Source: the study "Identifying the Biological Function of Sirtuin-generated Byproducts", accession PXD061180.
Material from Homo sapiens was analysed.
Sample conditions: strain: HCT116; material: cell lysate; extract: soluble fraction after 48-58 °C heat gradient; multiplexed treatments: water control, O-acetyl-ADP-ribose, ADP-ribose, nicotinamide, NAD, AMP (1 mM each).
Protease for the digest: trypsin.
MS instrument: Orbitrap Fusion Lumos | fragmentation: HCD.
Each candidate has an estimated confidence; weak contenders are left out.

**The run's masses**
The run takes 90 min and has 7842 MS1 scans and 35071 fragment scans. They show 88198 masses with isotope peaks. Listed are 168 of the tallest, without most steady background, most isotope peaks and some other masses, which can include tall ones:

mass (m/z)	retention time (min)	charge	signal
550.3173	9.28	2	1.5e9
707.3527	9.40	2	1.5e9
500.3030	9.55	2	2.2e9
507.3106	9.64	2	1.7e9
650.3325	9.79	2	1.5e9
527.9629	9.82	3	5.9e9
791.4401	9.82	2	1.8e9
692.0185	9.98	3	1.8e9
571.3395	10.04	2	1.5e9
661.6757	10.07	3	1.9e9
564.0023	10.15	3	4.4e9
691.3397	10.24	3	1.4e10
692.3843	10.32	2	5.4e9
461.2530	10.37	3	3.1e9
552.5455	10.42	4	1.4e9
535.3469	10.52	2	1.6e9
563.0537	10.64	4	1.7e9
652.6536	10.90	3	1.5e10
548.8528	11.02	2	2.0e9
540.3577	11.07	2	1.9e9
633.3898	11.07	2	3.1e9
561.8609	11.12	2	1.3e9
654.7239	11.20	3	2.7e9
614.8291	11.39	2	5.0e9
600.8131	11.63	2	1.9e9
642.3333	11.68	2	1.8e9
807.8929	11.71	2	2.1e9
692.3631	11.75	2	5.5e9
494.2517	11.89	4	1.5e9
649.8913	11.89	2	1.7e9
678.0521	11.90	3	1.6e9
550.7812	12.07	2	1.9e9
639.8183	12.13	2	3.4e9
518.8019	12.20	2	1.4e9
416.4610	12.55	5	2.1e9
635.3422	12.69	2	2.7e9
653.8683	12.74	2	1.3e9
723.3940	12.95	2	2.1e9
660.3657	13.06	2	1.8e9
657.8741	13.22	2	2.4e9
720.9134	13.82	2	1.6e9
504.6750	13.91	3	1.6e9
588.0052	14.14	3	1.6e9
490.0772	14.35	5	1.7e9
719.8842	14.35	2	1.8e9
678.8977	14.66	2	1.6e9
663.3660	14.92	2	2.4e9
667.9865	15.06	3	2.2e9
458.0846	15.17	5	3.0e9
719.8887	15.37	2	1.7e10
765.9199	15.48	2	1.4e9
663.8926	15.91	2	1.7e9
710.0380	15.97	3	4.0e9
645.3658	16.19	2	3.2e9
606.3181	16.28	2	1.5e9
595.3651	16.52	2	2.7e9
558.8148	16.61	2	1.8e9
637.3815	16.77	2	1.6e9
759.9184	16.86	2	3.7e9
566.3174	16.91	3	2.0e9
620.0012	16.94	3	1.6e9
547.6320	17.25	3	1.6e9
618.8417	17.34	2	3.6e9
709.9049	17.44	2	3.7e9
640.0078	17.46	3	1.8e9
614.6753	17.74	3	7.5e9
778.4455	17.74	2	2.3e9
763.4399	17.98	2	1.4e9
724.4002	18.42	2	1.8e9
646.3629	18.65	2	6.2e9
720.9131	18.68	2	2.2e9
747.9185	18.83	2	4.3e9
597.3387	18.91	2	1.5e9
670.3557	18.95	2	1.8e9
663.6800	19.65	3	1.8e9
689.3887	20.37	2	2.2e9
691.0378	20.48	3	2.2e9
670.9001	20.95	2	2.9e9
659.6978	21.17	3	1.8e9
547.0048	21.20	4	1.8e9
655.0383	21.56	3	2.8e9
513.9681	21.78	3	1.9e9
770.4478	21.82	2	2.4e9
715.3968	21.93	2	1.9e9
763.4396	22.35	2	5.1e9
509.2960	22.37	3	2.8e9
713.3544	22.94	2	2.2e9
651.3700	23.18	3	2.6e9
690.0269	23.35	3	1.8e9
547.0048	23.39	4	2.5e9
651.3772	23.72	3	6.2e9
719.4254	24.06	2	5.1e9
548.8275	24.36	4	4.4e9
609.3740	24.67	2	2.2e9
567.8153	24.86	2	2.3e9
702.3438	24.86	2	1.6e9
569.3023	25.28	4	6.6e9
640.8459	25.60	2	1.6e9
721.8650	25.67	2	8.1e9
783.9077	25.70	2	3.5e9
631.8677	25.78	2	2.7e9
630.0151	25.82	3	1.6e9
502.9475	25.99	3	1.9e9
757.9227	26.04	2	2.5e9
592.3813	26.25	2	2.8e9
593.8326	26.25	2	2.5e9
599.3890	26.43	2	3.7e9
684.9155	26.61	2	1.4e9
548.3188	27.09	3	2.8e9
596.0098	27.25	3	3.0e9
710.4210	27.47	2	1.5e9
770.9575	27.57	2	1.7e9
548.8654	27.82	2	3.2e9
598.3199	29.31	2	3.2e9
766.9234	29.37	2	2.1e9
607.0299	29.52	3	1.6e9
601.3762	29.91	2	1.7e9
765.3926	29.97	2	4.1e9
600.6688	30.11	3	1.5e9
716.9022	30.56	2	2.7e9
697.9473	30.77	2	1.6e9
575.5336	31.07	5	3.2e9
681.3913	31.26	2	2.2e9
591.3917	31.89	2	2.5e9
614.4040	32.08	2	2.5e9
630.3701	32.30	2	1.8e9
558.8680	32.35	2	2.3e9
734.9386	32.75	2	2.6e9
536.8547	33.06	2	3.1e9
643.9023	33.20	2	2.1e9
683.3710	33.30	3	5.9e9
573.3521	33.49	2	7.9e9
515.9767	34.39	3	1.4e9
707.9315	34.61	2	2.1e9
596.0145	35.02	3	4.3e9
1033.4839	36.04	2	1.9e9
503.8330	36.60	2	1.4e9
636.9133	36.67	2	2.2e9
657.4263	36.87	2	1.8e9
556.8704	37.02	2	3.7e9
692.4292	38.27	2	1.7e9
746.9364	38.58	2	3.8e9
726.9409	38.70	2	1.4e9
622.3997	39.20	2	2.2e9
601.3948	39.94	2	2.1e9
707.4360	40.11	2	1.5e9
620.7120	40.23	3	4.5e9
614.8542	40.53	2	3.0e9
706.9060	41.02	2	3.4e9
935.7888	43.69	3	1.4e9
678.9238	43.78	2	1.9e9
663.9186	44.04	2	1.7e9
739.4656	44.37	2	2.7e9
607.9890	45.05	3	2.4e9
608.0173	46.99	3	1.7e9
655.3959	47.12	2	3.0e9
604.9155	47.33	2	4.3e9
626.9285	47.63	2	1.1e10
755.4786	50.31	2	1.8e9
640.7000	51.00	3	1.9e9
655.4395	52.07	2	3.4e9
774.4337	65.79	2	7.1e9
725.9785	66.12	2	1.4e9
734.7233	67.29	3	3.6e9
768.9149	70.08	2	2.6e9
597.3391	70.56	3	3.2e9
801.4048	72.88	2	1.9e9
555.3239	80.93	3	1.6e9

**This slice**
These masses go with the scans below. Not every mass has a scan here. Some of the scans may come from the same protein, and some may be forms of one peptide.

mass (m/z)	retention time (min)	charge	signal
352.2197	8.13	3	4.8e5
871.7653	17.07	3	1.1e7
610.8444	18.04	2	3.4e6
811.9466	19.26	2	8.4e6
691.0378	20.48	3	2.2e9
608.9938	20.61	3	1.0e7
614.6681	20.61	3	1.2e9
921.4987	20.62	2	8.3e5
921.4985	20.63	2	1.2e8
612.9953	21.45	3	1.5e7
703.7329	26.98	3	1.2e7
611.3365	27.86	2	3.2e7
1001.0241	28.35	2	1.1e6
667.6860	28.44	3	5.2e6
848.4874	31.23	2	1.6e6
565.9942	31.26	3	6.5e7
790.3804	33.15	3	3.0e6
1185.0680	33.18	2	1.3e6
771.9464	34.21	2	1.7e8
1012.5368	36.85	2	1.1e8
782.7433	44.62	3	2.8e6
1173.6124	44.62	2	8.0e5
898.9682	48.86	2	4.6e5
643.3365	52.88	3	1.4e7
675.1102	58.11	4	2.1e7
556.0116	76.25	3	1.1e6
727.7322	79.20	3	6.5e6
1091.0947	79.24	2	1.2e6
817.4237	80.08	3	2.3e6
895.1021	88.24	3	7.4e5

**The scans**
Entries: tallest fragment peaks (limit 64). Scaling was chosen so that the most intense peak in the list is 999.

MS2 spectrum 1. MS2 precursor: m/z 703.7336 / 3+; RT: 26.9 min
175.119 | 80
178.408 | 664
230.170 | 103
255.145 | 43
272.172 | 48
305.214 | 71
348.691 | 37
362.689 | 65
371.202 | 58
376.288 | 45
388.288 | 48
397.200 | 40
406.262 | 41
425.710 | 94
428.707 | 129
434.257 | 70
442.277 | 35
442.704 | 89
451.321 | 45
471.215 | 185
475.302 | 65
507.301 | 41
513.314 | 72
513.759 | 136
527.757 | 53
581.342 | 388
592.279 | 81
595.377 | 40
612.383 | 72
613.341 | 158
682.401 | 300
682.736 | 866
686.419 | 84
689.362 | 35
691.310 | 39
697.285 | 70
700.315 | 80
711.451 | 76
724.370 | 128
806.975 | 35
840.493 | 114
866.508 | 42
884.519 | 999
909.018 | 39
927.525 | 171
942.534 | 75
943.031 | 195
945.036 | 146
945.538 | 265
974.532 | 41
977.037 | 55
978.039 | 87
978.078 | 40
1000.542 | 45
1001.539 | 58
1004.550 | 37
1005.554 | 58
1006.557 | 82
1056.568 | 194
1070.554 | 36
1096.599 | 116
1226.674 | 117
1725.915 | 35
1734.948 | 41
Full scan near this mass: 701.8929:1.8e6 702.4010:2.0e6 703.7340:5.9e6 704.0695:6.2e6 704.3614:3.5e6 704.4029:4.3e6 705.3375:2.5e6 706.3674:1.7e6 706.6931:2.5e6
Interpreted peaks:
m/z 175.119: y1
m/z 686.419: y6
m/z 884.519: y8
m/z 1096.599: y10
m/z 434.257: b1
m/z 507.301: b3++
m/z 613.341: b5++
m/z 866.508: y8-H2O
m/z 406.262: a1
m/z 682.401: prec-CH4SO+++
m/z 305.214: cleaved tag
Candidate sequences:
1) (+304.21)-EM(+15.99)K(+304.21)PDPTPLLTSR: 0.90
Source protein: Activating signal cointegrator 1 complex subunit 2 (ASCC2, Q9H1I8)

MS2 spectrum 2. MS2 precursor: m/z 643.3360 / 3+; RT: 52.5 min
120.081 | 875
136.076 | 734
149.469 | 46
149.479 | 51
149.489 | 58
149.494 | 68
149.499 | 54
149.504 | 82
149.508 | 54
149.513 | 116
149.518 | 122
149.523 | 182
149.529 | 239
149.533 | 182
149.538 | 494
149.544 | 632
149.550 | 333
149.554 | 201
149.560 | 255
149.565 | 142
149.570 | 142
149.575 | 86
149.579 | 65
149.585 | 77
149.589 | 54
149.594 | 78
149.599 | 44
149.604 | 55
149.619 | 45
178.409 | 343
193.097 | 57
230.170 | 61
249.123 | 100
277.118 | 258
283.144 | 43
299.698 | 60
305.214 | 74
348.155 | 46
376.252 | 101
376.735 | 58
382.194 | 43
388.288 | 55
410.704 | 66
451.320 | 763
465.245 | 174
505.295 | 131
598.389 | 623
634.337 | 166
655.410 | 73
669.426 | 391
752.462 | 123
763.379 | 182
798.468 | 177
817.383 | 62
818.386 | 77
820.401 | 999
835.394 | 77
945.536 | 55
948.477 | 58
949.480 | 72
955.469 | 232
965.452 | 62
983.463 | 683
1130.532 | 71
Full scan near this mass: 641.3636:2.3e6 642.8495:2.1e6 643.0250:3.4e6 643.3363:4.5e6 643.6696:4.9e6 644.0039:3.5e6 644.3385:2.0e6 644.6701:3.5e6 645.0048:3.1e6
Interpreted peaks:
m/z 451.320: y1
m/z 598.389: y2
m/z 299.698: y2++
m/z 669.426: y3
m/z 798.468: y4
m/z 945.536: y5
m/z 376.252: b1
m/z 505.295: b2
m/z 634.337: b3
m/z 763.379: b4
m/z 820.401: b5
m/z 983.463: b6
m/z 1130.532: b7
m/z 965.452: b6-H2O
m/z 955.469: a6
m/z 249.123: int. FE-CO
m/z 277.118: int. FE
m/z 348.155: int. FEA
m/z 120.081: imm F
m/z 136.076: imm Y
m/z 305.214: cleaved tag
Candidate sequences:
1) (+304.21)-AEEEGYFEAFK(+304.21): 0.99
Source protein: Hsp90 co-chaperone Cdc37-like 1 (CDC37L1, Q7L3B6)

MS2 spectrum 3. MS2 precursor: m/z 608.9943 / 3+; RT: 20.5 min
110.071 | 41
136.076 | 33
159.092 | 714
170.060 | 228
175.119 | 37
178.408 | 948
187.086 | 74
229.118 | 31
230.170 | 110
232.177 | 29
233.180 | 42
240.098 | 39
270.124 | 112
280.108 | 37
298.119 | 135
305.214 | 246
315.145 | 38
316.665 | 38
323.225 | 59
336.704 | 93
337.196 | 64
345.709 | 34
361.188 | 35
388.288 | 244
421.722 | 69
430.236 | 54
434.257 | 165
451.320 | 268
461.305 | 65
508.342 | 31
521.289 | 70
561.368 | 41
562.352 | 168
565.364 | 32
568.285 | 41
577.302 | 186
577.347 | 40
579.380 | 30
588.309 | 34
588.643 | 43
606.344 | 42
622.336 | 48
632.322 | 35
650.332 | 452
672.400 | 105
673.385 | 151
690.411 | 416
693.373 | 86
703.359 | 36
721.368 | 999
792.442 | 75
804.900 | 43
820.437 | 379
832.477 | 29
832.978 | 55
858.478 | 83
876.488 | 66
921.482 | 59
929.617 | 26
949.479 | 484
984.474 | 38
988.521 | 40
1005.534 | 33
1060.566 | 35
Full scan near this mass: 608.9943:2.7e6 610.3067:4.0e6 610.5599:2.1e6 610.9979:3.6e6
Interpreted peaks:
m/z 451.320: y1
m/z 579.380: y2
m/z 690.411: y3
m/z 345.709: y3++
m/z 876.488: y4
m/z 1005.534: y5
m/z 434.257: b1
m/z 521.289: b2
m/z 650.332: b3
m/z 721.368: b4
m/z 820.437: b5
m/z 949.479: b6
m/z 561.368: y2-H2O
m/z 562.352: y2-NH3
m/z 672.400: y3-H2O
m/z 673.385: y3-NH3
m/z 337.196: y3-NH3++
m/z 858.478: y4-H2O
m/z 430.236: y4-NH3++
m/z 632.322: b3-H2O
m/z 703.359: b4-H2O
m/z 622.336: a3
m/z 693.373: a4
m/z 792.442: a5
m/z 921.482: a6
m/z 229.118: int. VE
m/z 240.098: int. Q(-17.03)Q
m/z 270.124: int. WQ(-17.03)-CO
m/z 298.119: int. WQ(-17.03)
m/z 159.092: imm W
m/z 305.214: cleaved tag
Candidate sequences:
1) (+304.21)-ESEAVEWQ(-17.03)QK(+304.21): 0.75
2) none of these: 0.25
Source protein: Moesin (MSN, P26038), if the peptide is right

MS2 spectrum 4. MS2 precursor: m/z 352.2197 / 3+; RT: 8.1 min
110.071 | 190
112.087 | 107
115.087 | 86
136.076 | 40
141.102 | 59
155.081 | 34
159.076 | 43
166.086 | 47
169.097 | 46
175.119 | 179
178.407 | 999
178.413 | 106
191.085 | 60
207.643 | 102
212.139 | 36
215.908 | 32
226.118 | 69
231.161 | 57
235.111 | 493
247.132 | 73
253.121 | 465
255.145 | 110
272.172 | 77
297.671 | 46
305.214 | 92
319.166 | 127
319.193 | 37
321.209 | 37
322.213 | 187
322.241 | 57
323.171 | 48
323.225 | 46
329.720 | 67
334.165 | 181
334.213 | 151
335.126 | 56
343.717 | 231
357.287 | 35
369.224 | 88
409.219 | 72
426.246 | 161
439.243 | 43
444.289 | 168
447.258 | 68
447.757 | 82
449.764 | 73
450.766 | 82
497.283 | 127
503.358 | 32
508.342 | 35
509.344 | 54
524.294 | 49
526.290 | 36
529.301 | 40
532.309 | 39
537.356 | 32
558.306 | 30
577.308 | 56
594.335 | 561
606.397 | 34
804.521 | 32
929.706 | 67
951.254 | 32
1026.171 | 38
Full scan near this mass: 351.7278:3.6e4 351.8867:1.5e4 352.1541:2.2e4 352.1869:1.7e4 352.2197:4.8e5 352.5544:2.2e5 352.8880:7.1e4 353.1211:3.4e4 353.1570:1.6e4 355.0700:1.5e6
Interpreted peaks:
m/z 175.119: y1
m/z 272.172: y2
m/z 369.224: y3
m/z 426.246: y4
m/z 497.283: y5
m/z 594.335: y6
m/z 297.671: y6++
m/z 231.161: b1++
m/z 343.717: b4++
m/z 255.145: y2-NH3
m/z 409.219: y4-NH3
m/z 577.308: y6-NH3
m/z 226.118: int. PAG
m/z 323.171: int. PAGP
m/z 112.087: imm R-NH3
m/z 305.214: cleaved tag
Candidate sequences:
1) (+304.21)-RPAGPPR: 0.99
Source protein: NFATC2-interacting protein (NFATC2IP, Q8NCF5)

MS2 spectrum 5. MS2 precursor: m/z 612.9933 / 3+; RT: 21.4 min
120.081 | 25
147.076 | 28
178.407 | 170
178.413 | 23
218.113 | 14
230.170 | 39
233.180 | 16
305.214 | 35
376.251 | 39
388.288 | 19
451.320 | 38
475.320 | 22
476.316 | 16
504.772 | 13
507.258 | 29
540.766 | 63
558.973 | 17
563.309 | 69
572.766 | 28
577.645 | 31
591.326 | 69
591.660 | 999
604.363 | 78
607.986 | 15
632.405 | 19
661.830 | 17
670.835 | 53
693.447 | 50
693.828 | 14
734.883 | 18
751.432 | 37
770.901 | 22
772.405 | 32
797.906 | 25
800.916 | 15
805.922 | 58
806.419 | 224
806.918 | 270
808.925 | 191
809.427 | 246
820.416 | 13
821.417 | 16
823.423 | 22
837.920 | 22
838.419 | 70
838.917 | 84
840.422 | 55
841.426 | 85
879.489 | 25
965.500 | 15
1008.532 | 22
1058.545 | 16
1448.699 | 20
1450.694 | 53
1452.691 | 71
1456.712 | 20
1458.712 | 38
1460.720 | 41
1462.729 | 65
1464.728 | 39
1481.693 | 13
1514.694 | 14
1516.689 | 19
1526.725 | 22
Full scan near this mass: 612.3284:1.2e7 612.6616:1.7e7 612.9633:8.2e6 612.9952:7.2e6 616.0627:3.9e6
Interpreted peaks: none
Candidate sequences: unassigned

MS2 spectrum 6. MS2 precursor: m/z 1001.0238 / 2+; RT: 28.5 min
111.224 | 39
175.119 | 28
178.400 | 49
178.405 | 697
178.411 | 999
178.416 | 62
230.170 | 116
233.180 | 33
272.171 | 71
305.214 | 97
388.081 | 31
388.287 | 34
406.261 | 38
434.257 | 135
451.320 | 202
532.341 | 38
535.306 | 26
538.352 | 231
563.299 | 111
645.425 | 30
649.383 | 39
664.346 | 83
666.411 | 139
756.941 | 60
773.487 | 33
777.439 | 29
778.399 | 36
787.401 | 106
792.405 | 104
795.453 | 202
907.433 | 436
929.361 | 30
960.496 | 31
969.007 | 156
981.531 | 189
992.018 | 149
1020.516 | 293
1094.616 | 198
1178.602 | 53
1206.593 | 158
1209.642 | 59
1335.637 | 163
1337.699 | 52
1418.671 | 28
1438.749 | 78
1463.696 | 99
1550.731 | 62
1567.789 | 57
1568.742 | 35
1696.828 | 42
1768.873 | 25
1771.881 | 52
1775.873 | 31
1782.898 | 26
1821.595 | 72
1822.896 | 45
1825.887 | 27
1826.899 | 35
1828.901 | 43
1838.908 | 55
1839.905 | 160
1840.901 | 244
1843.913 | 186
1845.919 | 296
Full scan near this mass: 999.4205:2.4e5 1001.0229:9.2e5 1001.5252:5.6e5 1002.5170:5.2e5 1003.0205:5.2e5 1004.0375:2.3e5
Interpreted peaks:
m/z 451.320: y1
m/z 538.352: y2
m/z 666.411: y3
m/z 795.453: y4
m/z 981.531: y5
m/z 1094.616: y6
m/z 1209.642: y7
m/z 1337.699: y8
m/z 1438.749: y9
m/z 1567.789: y10
m/z 434.257: b1
m/z 563.299: b2
m/z 664.346: b3
m/z 792.405: b4
m/z 907.433: b5
m/z 1020.516: b6
m/z 1206.593: b7
m/z 1335.637: b8
m/z 1463.696: b9
m/z 1550.731: b10
m/z 649.383: y3-NH3
m/z 777.439: y4-H2O
m/z 406.261: a1
m/z 535.306: a2
m/z 1178.602: a7
m/z 992.018: prec-H2O++
m/z 305.214: cleaved tag
Candidate sequences:
1) (+304.21)-EETQDLWEQSK(+304.21): 0.99
Source protein: Nucleic acid dioxygenase ALKBH1 (ALKBH1, Q13686)

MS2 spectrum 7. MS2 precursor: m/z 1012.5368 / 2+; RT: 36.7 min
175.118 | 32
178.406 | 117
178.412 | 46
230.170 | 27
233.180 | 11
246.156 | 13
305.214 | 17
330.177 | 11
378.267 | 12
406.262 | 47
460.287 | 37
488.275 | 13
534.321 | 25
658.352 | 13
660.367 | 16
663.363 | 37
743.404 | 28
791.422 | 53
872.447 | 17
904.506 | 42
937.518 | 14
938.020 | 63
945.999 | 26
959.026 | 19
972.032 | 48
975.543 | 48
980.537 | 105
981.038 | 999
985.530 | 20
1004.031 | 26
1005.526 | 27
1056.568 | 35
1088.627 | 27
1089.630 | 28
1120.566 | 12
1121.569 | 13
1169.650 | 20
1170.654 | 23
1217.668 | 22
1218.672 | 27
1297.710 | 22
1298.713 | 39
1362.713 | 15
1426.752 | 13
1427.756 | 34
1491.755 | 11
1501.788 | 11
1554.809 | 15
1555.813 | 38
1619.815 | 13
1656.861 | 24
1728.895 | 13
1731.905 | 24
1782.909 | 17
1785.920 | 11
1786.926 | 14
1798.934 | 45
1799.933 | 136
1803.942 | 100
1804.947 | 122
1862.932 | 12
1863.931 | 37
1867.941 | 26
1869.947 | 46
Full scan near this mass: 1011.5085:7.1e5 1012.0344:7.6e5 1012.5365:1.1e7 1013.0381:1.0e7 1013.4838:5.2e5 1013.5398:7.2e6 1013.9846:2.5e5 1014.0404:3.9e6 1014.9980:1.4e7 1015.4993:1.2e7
Interpreted peaks:
m/z 175.118: y1
m/z 246.156: y2
m/z 460.287: y4
m/z 660.367: y6
m/z 1120.566: y10
m/z 406.262: b1
m/z 534.321: b2
m/z 663.363: b3
m/z 791.422: b4
m/z 904.506: b5
m/z 975.543: b6
m/z 1088.627: b7
m/z 1217.668: b8
m/z 330.177: y3-NH3
m/z 743.404: y7-CH4SO
m/z 872.447: y8-CH4SO
m/z 985.530: y9-CH4SO
m/z 1056.568: y10-CH4SO
m/z 1169.650: y11-CH4SO
m/z 1297.710: y12-CH4SO
m/z 1426.752: y13-CH4SO
m/z 1554.809: y14-CH4SO
m/z 378.267: a1
m/z 980.537: prec-CH4SO++
m/z 1004.031: prec-NH3++
m/z 305.214: cleaved tag
m/z 1089.630: b7 isotope
m/z 1121.569: y10 isotope
m/z 1170.654: y11-CH4SO isotope
m/z 1218.672: b8 isotope
Candidate sequences:
1) (+304.21)-TQEQLALEM(+15.99)AELTAR: 0.99
Source protein: Moesin (MSN, P26038)

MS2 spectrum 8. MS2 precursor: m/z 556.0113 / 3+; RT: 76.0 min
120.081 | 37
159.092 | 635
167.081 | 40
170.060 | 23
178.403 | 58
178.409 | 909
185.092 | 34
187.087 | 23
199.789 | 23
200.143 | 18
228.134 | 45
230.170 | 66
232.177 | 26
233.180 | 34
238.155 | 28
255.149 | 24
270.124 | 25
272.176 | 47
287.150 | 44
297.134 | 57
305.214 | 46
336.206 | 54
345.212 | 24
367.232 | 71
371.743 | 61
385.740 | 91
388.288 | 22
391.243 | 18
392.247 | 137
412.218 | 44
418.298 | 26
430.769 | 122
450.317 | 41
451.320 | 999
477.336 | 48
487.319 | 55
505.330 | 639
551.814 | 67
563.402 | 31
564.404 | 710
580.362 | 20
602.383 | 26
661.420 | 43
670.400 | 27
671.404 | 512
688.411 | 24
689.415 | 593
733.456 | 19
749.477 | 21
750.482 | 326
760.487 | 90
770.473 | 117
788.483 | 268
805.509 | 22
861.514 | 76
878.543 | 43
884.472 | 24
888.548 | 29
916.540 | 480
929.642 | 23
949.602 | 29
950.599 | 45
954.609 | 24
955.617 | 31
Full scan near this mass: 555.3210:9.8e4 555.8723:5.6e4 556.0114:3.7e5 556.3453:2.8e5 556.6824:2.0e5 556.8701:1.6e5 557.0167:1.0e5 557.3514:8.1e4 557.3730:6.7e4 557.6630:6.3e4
Interpreted peaks: none
Candidate sequences: unassigned

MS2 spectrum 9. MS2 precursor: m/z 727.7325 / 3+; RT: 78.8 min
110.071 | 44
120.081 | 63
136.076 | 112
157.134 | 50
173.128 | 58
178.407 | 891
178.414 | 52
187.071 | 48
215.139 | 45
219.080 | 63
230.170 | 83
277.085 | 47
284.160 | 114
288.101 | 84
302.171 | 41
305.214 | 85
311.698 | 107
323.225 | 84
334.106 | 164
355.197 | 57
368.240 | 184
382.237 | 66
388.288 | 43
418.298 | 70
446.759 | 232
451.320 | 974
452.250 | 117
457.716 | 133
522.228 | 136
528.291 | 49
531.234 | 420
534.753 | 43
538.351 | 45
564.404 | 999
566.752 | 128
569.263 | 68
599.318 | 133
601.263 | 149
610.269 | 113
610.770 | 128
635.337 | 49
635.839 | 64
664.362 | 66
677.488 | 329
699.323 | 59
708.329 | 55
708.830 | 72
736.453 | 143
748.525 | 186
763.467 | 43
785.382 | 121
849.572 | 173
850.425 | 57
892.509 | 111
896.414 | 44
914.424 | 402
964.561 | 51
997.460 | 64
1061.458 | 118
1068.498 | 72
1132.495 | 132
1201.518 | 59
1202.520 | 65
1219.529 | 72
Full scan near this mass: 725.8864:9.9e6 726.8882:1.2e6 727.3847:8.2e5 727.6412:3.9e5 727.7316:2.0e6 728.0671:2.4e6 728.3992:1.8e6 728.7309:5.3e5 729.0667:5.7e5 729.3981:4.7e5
Interpreted peaks:
m/z 451.320: y1
m/z 564.404: y2
m/z 677.488: y3
m/z 748.525: y4
m/z 849.572: y5
m/z 528.291: y12+++
m/z 452.250: b1
m/z 599.318: b2
m/z 785.382: b4
m/z 914.424: b5
m/z 1061.458: b6
m/z 1132.495: b7
m/z 1219.529: b8
m/z 664.362: b3-CH4SO
m/z 850.425: b5-CH4SO
m/z 896.414: b5-H2O
m/z 997.460: b6-CH4SO
m/z 1068.498: b7-CH4SO
m/z 1201.518: b8-H2O
m/z 187.071: int. EG
m/z 215.139: int. LT
m/z 219.080: int. M(+15.99)A
m/z 277.085: int. EM(+15.99)
m/z 284.160: int. SLT-H2O
m/z 302.171: int. SLT
m/z 334.106: int. GEM(+15.99)
m/z 120.081: imm F
m/z 305.214: cleaved tag
m/z 1202.520: b8-H2O isotope
Candidate sequences:
1) (+304.21)-M(+15.99)FEGEM(+15.99)ASLTAILK(+304.21): 0.99
Source protein: Ketosamine-3-kinase (FN3KRP, Q9HA64)

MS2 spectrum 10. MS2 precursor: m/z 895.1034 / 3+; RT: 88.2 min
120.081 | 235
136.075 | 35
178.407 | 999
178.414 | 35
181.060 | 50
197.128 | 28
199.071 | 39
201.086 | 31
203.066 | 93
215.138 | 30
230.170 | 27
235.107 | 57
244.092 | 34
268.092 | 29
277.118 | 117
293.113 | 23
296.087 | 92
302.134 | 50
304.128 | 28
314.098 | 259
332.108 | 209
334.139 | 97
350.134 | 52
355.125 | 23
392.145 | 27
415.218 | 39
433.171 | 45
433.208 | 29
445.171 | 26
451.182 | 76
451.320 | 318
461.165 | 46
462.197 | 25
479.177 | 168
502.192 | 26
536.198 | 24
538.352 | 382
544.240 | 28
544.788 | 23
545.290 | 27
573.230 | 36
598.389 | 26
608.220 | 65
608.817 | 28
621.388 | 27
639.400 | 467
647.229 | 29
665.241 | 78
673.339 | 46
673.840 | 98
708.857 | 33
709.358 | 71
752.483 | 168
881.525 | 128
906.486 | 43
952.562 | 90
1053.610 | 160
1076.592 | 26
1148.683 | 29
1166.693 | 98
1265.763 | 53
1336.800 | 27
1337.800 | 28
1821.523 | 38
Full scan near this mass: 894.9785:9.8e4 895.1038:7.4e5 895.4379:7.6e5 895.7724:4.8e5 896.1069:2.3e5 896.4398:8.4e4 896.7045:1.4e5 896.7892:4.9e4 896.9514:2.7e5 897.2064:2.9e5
Interpreted peaks:
m/z 451.320: y1
m/z 538.352: y2
m/z 639.400: y3
m/z 752.483: y4
m/z 881.525: y5
m/z 952.562: y6
m/z 1053.610: y7
m/z 1166.693: y8
m/z 1265.763: y9
m/z 1336.800: y10
m/z 332.108: b3
m/z 479.177: b4
m/z 608.220: b5
m/z 665.241: b6
m/z 621.388: y3-H2O
m/z 1148.683: y8-H2O
m/z 199.071: b2-H2O
m/z 314.098: b3-H2O
m/z 461.165: b4-H2O
m/z 647.229: b6-H2O
m/z 451.182: a4
m/z 197.128: int. LT-H2O
m/z 201.086: int. AE
m/z 203.066: int. SD
m/z 215.138: int. LT
m/z 244.092: int. QD
m/z 277.118: int. FE
m/z 293.113: int. YE
m/z 302.134: int. TAE
m/z 334.139: int. FEG
m/z 350.134: int. SDF
m/z 392.145: int. DFE
m/z 415.218: int. LTAE
m/z 433.208: int. DFAV
m/z 462.197: int. QDFA
m/z 536.198: int. YEQD
m/z 120.081: imm F
m/z 136.075: imm Y
m/z 1337.800: y10 isotope
Candidate sequences:
1) (+42.01)-SSDFEGYEQDFAVLTAEITSK(+304.21): 0.99
Source protein: Vesicle transport through interaction with t-SNAREs homolog 1A (VTI1A, Q96AJ9)

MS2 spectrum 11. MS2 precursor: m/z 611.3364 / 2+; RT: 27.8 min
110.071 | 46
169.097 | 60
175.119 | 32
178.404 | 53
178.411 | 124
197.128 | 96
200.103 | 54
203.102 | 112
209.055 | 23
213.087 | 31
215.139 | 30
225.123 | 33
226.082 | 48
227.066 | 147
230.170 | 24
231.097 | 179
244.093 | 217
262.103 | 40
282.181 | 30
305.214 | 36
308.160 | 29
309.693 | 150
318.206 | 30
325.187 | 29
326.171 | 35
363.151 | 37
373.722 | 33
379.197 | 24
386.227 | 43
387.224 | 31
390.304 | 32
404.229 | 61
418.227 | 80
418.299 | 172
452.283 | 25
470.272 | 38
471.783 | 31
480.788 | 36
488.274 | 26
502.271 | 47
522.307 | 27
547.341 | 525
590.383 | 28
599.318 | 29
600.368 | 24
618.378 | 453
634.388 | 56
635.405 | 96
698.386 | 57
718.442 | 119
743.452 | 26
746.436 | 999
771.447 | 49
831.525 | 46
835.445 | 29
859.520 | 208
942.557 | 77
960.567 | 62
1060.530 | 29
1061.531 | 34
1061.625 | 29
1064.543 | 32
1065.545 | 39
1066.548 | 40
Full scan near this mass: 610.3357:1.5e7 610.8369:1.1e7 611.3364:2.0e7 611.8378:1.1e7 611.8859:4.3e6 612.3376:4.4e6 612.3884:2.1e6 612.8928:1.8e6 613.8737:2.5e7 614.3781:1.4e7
Interpreted peaks:
m/z 262.103: y2
m/z 363.151: y3
m/z 418.299: b1
m/z 547.341: b2
m/z 618.378: b3
m/z 746.436: b4
m/z 859.520: b5
m/z 960.567: b6
m/z 244.093: y2-H2O
m/z 600.368: b3-H2O
m/z 942.557: b6-H2O
m/z 390.304: a1
m/z 590.383: a3
m/z 718.442: a4
m/z 831.525: a5
m/z 197.128: int. LT-H2O
m/z 200.103: int. AQ
m/z 203.102: int. TE-CO
m/z 213.087: int. TE-H2O
m/z 215.139: int. LT
m/z 231.097: int. TE
m/z 305.214: cleaved tag
Candidate sequences:
1) (+304.21)-LEAQLTEN: 0.99
Source protein: Prefoldin subunit 6 (PFDN6, O15212)

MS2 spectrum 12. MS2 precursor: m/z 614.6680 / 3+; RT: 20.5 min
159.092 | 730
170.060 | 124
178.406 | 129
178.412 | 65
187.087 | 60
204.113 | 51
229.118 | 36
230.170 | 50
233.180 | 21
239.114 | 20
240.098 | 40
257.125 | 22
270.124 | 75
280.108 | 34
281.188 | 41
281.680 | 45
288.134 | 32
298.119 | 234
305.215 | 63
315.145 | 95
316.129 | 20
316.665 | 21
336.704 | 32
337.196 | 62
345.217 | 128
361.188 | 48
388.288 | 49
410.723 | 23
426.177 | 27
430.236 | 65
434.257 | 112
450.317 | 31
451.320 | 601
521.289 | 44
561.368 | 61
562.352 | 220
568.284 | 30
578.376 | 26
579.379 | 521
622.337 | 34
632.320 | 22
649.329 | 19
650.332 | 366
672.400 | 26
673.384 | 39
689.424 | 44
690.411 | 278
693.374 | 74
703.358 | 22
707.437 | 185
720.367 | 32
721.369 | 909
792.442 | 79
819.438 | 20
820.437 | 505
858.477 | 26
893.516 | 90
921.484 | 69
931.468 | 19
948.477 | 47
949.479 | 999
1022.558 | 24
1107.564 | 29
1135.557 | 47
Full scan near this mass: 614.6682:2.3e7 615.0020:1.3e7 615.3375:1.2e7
Interpreted peaks:
m/z 451.320: y1
m/z 579.379: y2
m/z 707.437: y3
m/z 893.516: y4
m/z 1022.558: y5
m/z 434.257: b1
m/z 521.289: b2
m/z 650.332: b3
m/z 721.369: b4
m/z 820.437: b5
m/z 949.479: b6
m/z 1135.557: b7
m/z 561.368: y2-H2O
m/z 562.352: y2-NH3
m/z 281.680: y2-NH3++
m/z 689.424: y3-H2O
m/z 690.411: y3-NH3
m/z 632.320: b3-H2O
m/z 703.358: b4-H2O
m/z 931.468: b6-H2O
m/z 622.337: a3
m/z 693.374: a4
m/z 792.442: a5
m/z 921.484: a6
m/z 1107.564: a7
m/z 229.118: int. VE
m/z 257.125: int. QQ
m/z 288.134: int. EW-CO
m/z 298.119: int. EW-H2O
m/z 315.145: int. WQ
m/z 316.129: int. EW
m/z 159.092: imm W
m/z 305.215: cleaved tag
Candidate sequences:
1) (+304.21)-ESEAVEWQQK(+304.21): 0.99
Source protein: Moesin (MSN, P26038)

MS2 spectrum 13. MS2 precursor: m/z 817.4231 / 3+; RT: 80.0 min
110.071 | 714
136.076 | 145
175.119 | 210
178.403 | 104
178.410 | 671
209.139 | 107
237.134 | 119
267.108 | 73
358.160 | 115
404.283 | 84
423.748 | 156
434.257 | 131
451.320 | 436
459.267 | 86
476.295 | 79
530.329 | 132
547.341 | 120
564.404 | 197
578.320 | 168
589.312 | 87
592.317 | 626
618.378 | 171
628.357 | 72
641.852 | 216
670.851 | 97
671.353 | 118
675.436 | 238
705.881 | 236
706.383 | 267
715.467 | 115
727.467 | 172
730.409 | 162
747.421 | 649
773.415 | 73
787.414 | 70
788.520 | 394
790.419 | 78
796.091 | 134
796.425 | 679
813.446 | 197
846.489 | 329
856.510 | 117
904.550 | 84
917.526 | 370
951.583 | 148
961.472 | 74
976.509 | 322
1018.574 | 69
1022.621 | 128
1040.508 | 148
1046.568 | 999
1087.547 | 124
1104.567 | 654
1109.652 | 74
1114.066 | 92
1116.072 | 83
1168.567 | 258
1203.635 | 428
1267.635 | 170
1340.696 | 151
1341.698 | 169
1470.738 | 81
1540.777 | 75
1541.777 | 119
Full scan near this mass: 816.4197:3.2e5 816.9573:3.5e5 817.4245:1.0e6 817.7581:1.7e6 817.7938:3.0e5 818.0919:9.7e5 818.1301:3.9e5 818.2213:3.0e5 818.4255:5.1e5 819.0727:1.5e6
Interpreted peaks:
m/z 175.119: y1
m/z 530.329: y4
m/z 730.409: y6
m/z 1040.508: y8
m/z 1168.567: y9
m/z 1267.635: y10
m/z 434.257: b1
m/z 547.341: b2
m/z 618.378: b3
m/z 747.421: b4
m/z 846.489: b5
m/z 917.526: b6
m/z 1046.568: b7
m/z 592.317: b8++
m/z 641.852: b9++
m/z 705.881: b10++
m/z 787.414: b11++
m/z 813.446: y7-CH4SO
m/z 976.509: y8-CH4SO
m/z 1104.567: y9-CH4SO
m/z 1203.635: y10-CH4SO
m/z 1340.696: y11-CH4SO
m/z 1540.777: y13-CH4SO
m/z 1018.574: a7
m/z 796.091: prec-CH4SO+++
m/z 209.139: int. HV-CO
m/z 237.134: int. HV
m/z 267.108: int. EH
m/z 110.071: imm H
m/z 136.076: imm Y
m/z 706.383: b10++ isotope
m/z 1341.698: y11-CH4SO isotope
m/z 1541.777: y13-CH4SO isotope
Candidate sequences:
1) (+304.21)-ELAEVAEHVQYM(+15.99)AELIER: 0.99
Source protein: Geminin (GMNN, O75496)

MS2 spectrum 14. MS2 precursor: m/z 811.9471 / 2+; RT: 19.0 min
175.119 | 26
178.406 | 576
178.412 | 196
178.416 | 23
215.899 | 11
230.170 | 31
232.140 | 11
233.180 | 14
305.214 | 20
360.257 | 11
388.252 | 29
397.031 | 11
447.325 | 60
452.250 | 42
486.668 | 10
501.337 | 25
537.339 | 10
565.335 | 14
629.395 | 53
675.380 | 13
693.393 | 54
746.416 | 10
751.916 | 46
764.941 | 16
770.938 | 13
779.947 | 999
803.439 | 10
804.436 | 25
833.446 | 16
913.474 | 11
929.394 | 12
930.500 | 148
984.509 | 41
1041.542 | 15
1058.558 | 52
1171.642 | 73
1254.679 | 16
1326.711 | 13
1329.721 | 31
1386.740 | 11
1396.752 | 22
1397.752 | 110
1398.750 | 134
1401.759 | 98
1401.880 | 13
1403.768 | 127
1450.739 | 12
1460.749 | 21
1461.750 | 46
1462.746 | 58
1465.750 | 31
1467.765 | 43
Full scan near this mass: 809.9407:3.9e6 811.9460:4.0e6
Interpreted peaks:
m/z 175.119: y1
m/z 232.140: y2
m/z 675.380: y7
m/z 746.416: y8
m/z 833.446: y9
m/z 930.500: y10
m/z 1058.558: y11
m/z 1171.642: y12
m/z 452.250: b1
m/z 565.335: b2
m/z 693.393: b3
m/z 913.474: y10-NH3
m/z 501.337: b2-CH4SO
m/z 629.395: b3-CH4SO
m/z 537.339: a2
m/z 779.947: prec-CH4SO++
m/z 803.439: prec-NH3++
m/z 305.214: cleaved tag
Candidate sequences:
1) (+304.21)-M(+15.99)IQPSASGSLVGR: 0.90
Source protein: Geminin (GMNN, O75496)

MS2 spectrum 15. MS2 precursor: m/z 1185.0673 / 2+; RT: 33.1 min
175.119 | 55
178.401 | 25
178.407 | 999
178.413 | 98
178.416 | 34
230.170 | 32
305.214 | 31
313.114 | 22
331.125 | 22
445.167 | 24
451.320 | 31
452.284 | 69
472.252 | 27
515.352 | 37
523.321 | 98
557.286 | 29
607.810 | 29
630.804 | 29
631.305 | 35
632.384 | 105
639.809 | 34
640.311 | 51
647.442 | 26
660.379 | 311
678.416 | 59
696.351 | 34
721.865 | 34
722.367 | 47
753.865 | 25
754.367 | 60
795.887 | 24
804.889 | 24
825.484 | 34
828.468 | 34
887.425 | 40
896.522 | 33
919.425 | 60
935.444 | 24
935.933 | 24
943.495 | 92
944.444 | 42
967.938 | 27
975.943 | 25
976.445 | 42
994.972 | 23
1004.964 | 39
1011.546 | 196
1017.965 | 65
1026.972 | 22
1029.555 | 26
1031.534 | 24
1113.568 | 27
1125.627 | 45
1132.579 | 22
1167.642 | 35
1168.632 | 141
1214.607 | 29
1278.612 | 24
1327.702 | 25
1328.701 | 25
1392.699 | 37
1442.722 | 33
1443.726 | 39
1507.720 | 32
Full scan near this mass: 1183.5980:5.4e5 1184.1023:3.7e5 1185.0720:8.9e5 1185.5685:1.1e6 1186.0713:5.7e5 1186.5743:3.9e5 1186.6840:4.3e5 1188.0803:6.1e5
Interpreted peaks:
m/z 452.284: b1
m/z 523.321: b2
m/z 660.379: b3
m/z 828.468: b5
m/z 943.495: b6
m/z 1278.612: b9
m/z 639.809: b9++
m/z 696.351: b10++
m/z 753.865: b11++
m/z 975.943: b15++
m/z 1113.568: b8-H2O
m/z 1214.607: b9-CH4SO
m/z 630.804: b9-H2O++
m/z 1327.702: b10-CH4SO
m/z 1442.722: b11-CH4SO
m/z 1017.965: b16-NH3++
m/z 632.384: a3
m/z 313.114: int. DTN-H2O
m/z 331.125: int. DTN
m/z 445.167: int. TNDN
m/z 305.214: cleaved tag
m/z 631.305: b9-H2O++ isotope
m/z 640.311: b9++ isotope
m/z 976.445: b15++ isotope
m/z 1328.701: b10-CH4SO isotope
m/z 1443.726: b11-CH4SO isotope
Candidate sequences:
1) (+304.21)-FAHPADSTM(+15.99)IDTNDNTVTV: 0.99
Source protein: Muscleblind-like protein 1 (MBNL1, Q9NR56)

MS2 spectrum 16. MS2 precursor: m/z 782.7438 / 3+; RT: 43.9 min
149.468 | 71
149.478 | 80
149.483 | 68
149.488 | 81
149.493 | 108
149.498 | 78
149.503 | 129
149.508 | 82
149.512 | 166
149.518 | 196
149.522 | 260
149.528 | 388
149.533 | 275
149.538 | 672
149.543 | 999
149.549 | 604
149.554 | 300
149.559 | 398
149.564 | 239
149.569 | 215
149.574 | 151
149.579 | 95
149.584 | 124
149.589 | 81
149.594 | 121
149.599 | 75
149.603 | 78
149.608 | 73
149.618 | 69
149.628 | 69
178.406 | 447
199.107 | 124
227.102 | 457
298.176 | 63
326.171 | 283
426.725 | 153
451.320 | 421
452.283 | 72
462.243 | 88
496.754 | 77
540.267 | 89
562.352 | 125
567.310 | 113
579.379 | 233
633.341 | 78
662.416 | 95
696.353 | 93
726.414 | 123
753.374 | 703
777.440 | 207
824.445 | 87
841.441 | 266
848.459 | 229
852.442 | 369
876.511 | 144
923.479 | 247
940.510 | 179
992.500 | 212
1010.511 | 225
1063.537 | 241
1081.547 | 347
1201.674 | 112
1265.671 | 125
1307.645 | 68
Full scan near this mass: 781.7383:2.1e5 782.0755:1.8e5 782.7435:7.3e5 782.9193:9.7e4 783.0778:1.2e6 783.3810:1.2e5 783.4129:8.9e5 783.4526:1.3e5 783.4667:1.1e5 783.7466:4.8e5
Interpreted peaks:
m/z 451.320: y1
m/z 579.379: y2
m/z 726.414: y3
m/z 841.441: y4
m/z 940.510: y5
m/z 1265.671: y8
m/z 633.341: y8++
m/z 452.283: b1
m/z 567.310: b2
m/z 696.353: b3
m/z 753.374: b4
m/z 852.442: b5
m/z 923.479: b6
m/z 1010.511: b7
m/z 1081.547: b8
m/z 1307.645: b10
m/z 562.352: y2-NH3
m/z 662.416: y3-CH4SO
m/z 777.440: y4-CH4SO
m/z 876.511: y5-CH4SO
m/z 462.243: y5-NH3++
m/z 1201.674: y8-CH4SO
m/z 992.500: b7-H2O
m/z 1063.537: b8-H2O
m/z 824.445: a5
m/z 326.171: int. PEV
m/z 540.267: int. PEVVD
Candidate sequences:
1) (+304.21)-FDEGVASAPEVVDM(+15.99)QK(+304.21): 0.99
Source protein: Activating signal cointegrator 1 complex subunit 2 (ASCC2, Q9H1I8)

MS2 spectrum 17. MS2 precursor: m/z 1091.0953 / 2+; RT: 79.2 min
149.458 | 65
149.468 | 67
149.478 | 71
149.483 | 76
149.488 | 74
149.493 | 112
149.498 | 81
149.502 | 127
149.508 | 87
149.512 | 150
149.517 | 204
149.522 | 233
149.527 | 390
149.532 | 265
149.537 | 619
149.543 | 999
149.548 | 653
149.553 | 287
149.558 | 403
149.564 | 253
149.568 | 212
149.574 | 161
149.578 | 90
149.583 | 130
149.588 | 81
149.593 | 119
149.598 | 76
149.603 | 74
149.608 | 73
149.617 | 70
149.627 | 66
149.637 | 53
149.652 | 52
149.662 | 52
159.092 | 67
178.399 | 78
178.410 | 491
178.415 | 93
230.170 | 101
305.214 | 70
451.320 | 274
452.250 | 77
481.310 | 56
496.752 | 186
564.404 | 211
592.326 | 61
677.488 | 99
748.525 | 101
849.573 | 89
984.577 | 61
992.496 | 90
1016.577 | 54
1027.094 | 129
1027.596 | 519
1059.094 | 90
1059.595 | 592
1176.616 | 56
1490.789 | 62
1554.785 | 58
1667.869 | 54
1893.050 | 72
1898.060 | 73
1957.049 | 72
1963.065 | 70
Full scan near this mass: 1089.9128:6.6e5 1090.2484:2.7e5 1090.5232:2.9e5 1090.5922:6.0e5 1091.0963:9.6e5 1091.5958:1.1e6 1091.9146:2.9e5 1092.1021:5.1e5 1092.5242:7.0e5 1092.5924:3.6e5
The same neutral mass as scan 9, at another charge and at about the same time. Shared peaks include that scan's b1, y1, y2, y3, y4 and y5.
Interpreted peaks:
m/z 451.320: y1
m/z 564.404: y2
m/z 677.488: y3
m/z 748.525: y4
m/z 849.573: y5
m/z 452.250: b1
m/z 1059.094: prec-CH4SO++
m/z 305.214: cleaved tag
Candidate sequences:
1) (+304.21)-M(+15.99)FEGEM(+15.99)ASLTAILK(+304.21): 0.90
Source protein: Ketosamine-3-kinase (FN3KRP, Q9HA64)

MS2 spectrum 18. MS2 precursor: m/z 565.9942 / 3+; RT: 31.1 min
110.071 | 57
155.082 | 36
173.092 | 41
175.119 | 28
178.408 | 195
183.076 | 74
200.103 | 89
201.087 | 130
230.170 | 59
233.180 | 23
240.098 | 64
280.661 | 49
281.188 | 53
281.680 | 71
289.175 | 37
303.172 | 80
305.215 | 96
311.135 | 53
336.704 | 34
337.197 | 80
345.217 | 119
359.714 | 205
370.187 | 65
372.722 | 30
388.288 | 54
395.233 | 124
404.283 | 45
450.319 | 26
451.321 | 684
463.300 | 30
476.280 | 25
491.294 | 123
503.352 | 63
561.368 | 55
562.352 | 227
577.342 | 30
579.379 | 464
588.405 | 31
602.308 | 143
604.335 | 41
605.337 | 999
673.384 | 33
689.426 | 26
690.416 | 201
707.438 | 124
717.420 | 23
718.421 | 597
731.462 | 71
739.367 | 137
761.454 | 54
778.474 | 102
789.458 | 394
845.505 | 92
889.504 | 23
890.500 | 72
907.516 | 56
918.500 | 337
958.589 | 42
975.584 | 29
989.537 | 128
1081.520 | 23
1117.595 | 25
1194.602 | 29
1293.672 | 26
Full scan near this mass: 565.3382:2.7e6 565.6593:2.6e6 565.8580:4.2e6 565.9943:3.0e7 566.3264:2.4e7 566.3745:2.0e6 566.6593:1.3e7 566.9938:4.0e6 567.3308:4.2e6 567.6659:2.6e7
Interpreted peaks:
m/z 451.321: y1
m/z 579.379: y2
m/z 707.438: y3
m/z 778.474: y4
m/z 907.516: y5
m/z 491.294: b1
m/z 605.337: b2
m/z 718.421: b3
m/z 789.458: b4
m/z 918.500: b5
m/z 989.537: b6
m/z 1117.595: b7
m/z 561.368: y2-H2O
m/z 562.352: y2-NH3
m/z 281.680: y2-NH3++
m/z 689.426: y3-H2O
m/z 761.454: y4-NH3
m/z 889.504: y5-H2O
m/z 463.300: a1
m/z 577.342: a2
m/z 890.500: a5
m/z 173.092: int. AE-CO
m/z 183.076: int. AE-H2O
m/z 200.103: int. AQ
m/z 201.087: int. AE
m/z 305.215: cleaved tag
Candidate sequences:
1) (+304.21)-WNLAEAQQK(+304.21): 0.99
Source protein: Hsp90 co-chaperone Cdc37-like 1 (CDC37L1, Q7L3B6)
Apparently also in the isolation window: (+304.21)-VVLDNIHGC(+57.02)PLR, 3+, precursor 566.32. Ions: y1 175.119, b2 503.352, y5 602.308, b4 731.462, y6 739.367, b5 845.505, b6 958.589, y9 1081.520, y10 1194.602, y11 1293.672

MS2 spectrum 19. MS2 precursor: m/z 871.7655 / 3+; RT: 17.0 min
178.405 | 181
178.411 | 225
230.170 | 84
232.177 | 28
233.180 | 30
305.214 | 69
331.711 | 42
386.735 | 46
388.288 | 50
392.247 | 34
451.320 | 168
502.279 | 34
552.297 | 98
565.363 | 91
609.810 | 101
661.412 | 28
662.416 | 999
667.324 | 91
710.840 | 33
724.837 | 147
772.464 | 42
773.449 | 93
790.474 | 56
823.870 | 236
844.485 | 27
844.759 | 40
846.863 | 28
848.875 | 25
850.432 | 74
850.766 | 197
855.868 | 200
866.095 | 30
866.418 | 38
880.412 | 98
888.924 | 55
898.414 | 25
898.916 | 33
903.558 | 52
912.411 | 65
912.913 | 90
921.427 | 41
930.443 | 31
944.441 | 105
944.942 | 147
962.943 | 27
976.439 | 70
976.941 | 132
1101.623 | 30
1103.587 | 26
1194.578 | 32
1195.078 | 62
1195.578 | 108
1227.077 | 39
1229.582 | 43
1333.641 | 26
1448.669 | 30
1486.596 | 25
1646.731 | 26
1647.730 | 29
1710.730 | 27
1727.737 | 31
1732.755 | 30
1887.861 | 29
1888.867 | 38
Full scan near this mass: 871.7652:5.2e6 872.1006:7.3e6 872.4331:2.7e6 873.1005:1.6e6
Interpreted peaks: none
Candidate sequences: no reliable match

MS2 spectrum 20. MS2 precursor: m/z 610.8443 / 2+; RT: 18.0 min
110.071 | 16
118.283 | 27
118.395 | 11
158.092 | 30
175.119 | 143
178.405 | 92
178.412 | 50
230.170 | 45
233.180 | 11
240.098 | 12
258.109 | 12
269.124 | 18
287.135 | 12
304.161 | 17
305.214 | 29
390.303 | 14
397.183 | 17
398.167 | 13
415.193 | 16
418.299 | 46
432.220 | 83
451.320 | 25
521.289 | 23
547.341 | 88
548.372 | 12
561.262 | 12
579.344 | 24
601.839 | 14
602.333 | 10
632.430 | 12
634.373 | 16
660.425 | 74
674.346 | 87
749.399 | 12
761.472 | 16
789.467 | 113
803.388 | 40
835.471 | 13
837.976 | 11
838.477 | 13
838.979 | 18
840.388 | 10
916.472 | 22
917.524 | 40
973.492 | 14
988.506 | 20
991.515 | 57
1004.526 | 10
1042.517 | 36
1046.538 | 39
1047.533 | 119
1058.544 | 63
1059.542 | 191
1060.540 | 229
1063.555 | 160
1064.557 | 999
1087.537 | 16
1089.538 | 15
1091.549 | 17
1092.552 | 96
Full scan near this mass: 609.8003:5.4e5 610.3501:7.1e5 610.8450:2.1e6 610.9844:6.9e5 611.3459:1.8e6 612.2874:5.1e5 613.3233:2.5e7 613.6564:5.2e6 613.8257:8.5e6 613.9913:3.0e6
Interpreted peaks:
m/z 175.119: y1
m/z 304.161: y2
m/z 432.220: y3
m/z 561.262: y4
m/z 674.346: y5
m/z 803.388: y6
m/z 418.299: b1
m/z 547.341: b2
m/z 660.425: b3
m/z 789.467: b4
m/z 917.524: b5
m/z 158.092: y1-NH3
m/z 287.135: y2-NH3
m/z 415.193: y3-NH3
m/z 390.303: a1
m/z 632.430: a3
m/z 761.472: a4
m/z 601.839: prec-H2O++
m/z 602.333: prec-NH3++
m/z 305.214: cleaved tag
Candidate sequences:
1) (+304.21)-LELEQER: 0.99
Source protein: Moesin (MSN, P26038)

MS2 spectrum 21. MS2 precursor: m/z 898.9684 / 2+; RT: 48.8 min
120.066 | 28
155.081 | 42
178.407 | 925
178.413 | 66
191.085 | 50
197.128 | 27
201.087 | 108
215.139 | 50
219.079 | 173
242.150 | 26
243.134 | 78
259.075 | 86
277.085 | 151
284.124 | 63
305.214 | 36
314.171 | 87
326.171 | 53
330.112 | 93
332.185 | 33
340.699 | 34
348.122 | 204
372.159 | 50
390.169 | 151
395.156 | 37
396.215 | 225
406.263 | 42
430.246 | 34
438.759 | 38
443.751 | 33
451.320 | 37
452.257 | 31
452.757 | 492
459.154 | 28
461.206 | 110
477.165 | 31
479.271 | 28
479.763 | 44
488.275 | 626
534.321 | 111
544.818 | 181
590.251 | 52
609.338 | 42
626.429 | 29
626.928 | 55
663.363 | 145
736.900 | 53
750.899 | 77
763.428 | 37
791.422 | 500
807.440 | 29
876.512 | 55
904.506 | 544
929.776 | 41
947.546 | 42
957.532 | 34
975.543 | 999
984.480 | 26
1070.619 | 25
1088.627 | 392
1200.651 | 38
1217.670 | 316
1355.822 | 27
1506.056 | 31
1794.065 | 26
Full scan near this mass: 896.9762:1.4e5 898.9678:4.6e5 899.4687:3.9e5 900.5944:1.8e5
Against scan 7, this peptide measures about 227.14 Da lighter. Recurring here: that scan's b1, b2, b3, b4, b5, b6, b7 and b8.
Interpreted peaks:
m/z 120.066: y1
m/z 406.263: b1
m/z 534.321: b2
m/z 663.363: b3
m/z 791.422: b4
m/z 904.506: b5
m/z 975.543: b6
m/z 1088.627: b7
m/z 1217.670: b8
m/z 215.139: y2-H2O
m/z 957.532: b6-H2O
m/z 1070.619: b7-H2O
m/z 1200.651: b8-NH3
m/z 763.428: a4
m/z 876.512: a5
m/z 947.546: a6
m/z 314.171: int. ALE
m/z 330.112: int. EM(+15.99)A-H2O
m/z 348.122: int. EM(+15.99)A
m/z 372.159: int. LEM(+15.99)-H2O
m/z 390.169: int. LEM(+15.99)
m/z 461.206: int. ALEM(+15.99)
m/z 477.165: int. EM(+15.99)AE
m/z 305.214: cleaved tag
Candidate sequences:
1) (+304.21)-TQEQLALEM(+15.99)AELT: 0.99
Source protein: Moesin (MSN, P26038)

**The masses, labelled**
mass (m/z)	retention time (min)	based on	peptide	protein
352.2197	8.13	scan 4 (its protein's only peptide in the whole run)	(+304.21)-RPAGPPR	NFATC2IP (rests on one peptide)
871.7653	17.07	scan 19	unlabelled	-
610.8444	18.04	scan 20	(+304.21)-LELEQER	MSN
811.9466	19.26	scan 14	(+304.21)-M(+15.99)IQPSASGSLVGR	GMNN
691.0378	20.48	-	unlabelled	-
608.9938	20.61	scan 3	(+304.21)-ESEAVEWQ(-17.03)QK(+304.21) (uncertain)	MSN, if the peptide is right
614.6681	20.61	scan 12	(+304.21)-ESEAVEWQQK(+304.21)	MSN
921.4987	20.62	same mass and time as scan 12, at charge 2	(+304.21)-ESEAVEWQQK(+304.21)	MSN
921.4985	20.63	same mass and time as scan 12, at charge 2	(+304.21)-ESEAVEWQQK(+304.21)	MSN
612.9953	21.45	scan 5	unlabelled	-
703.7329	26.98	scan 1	(+304.21)-EM(+15.99)K(+304.21)PDPTPLLTSR	ASCC2
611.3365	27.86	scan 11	(+304.21)-LEAQLTEN	PFDN6
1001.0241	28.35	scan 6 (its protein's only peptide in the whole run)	(+304.21)-EETQDLWEQSK(+304.21)	ALKBH1 (rests on one peptide)
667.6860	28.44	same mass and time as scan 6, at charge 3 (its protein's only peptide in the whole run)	(+304.21)-EETQDLWEQSK(+304.21)	ALKBH1 (rests on one peptide)
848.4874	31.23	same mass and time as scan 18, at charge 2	(+304.21)-WNLAEAQQK(+304.21)	CDC37L1
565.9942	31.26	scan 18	(+304.21)-WNLAEAQQK(+304.21)	CDC37L1
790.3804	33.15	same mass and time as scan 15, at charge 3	(+304.21)-FAHPADSTM(+15.99)IDTNDNTVTV	MBNL1
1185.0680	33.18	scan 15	(+304.21)-FAHPADSTM(+15.99)IDTNDNTVTV	MBNL1
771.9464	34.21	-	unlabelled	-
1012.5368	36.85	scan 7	(+304.21)-TQEQLALEM(+15.99)AELTAR	MSN
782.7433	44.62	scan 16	(+304.21)-FDEGVASAPEVVDM(+15.99)QK(+304.21)	ASCC2
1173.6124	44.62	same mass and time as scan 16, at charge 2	(+304.21)-FDEGVASAPEVVDM(+15.99)QK(+304.21)	ASCC2
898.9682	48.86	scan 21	(+304.21)-TQEQLALEM(+15.99)AELT	MSN
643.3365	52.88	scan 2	(+304.21)-AEEEGYFEAFK(+304.21)	CDC37L1
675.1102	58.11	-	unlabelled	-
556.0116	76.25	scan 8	unlabelled	-
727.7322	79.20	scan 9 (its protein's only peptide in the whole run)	(+304.21)-M(+15.99)FEGEM(+15.99)ASLTAILK(+304.21)	FN3KRP (rests on one peptide)
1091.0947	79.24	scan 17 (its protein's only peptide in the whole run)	(+304.21)-M(+15.99)FEGEM(+15.99)ASLTAILK(+304.21)	FN3KRP (rests on one peptide)
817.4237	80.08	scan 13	(+304.21)-ELAEVAEHVQYM(+15.99)AELIER	GMNN
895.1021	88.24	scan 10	(+42.01)-SSDFEGYEQDFAVLTAEITSK(+304.21)	VTI1A

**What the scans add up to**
- Scans 1 and 16: 2 peptides of Activating signal cointegrator 1 complex subunit 2 (ASCC2, Q9H1I8). These scans cover residues 102-117 and 524-536 of its 757 residues.
- Scans 2 and 18: 2 peptides of Hsp90 co-chaperone Cdc37-like 1 (CDC37L1, Q7L3B6). These scans cover residues 69-77 and 250-260 of its 337 residues.
- Scans 7, 12, 20 and 21: 4 peptides of Moesin (MSN, P26038). These scans cover residues 373-379, 413-427 and 439-448 of its 577 residues. Scan 3 may belong here too.
- Scans 13 and 14: 2 peptides of Geminin (GMNN, O75496). These scans cover residues 28-40 and 140-157 of its 209 residues.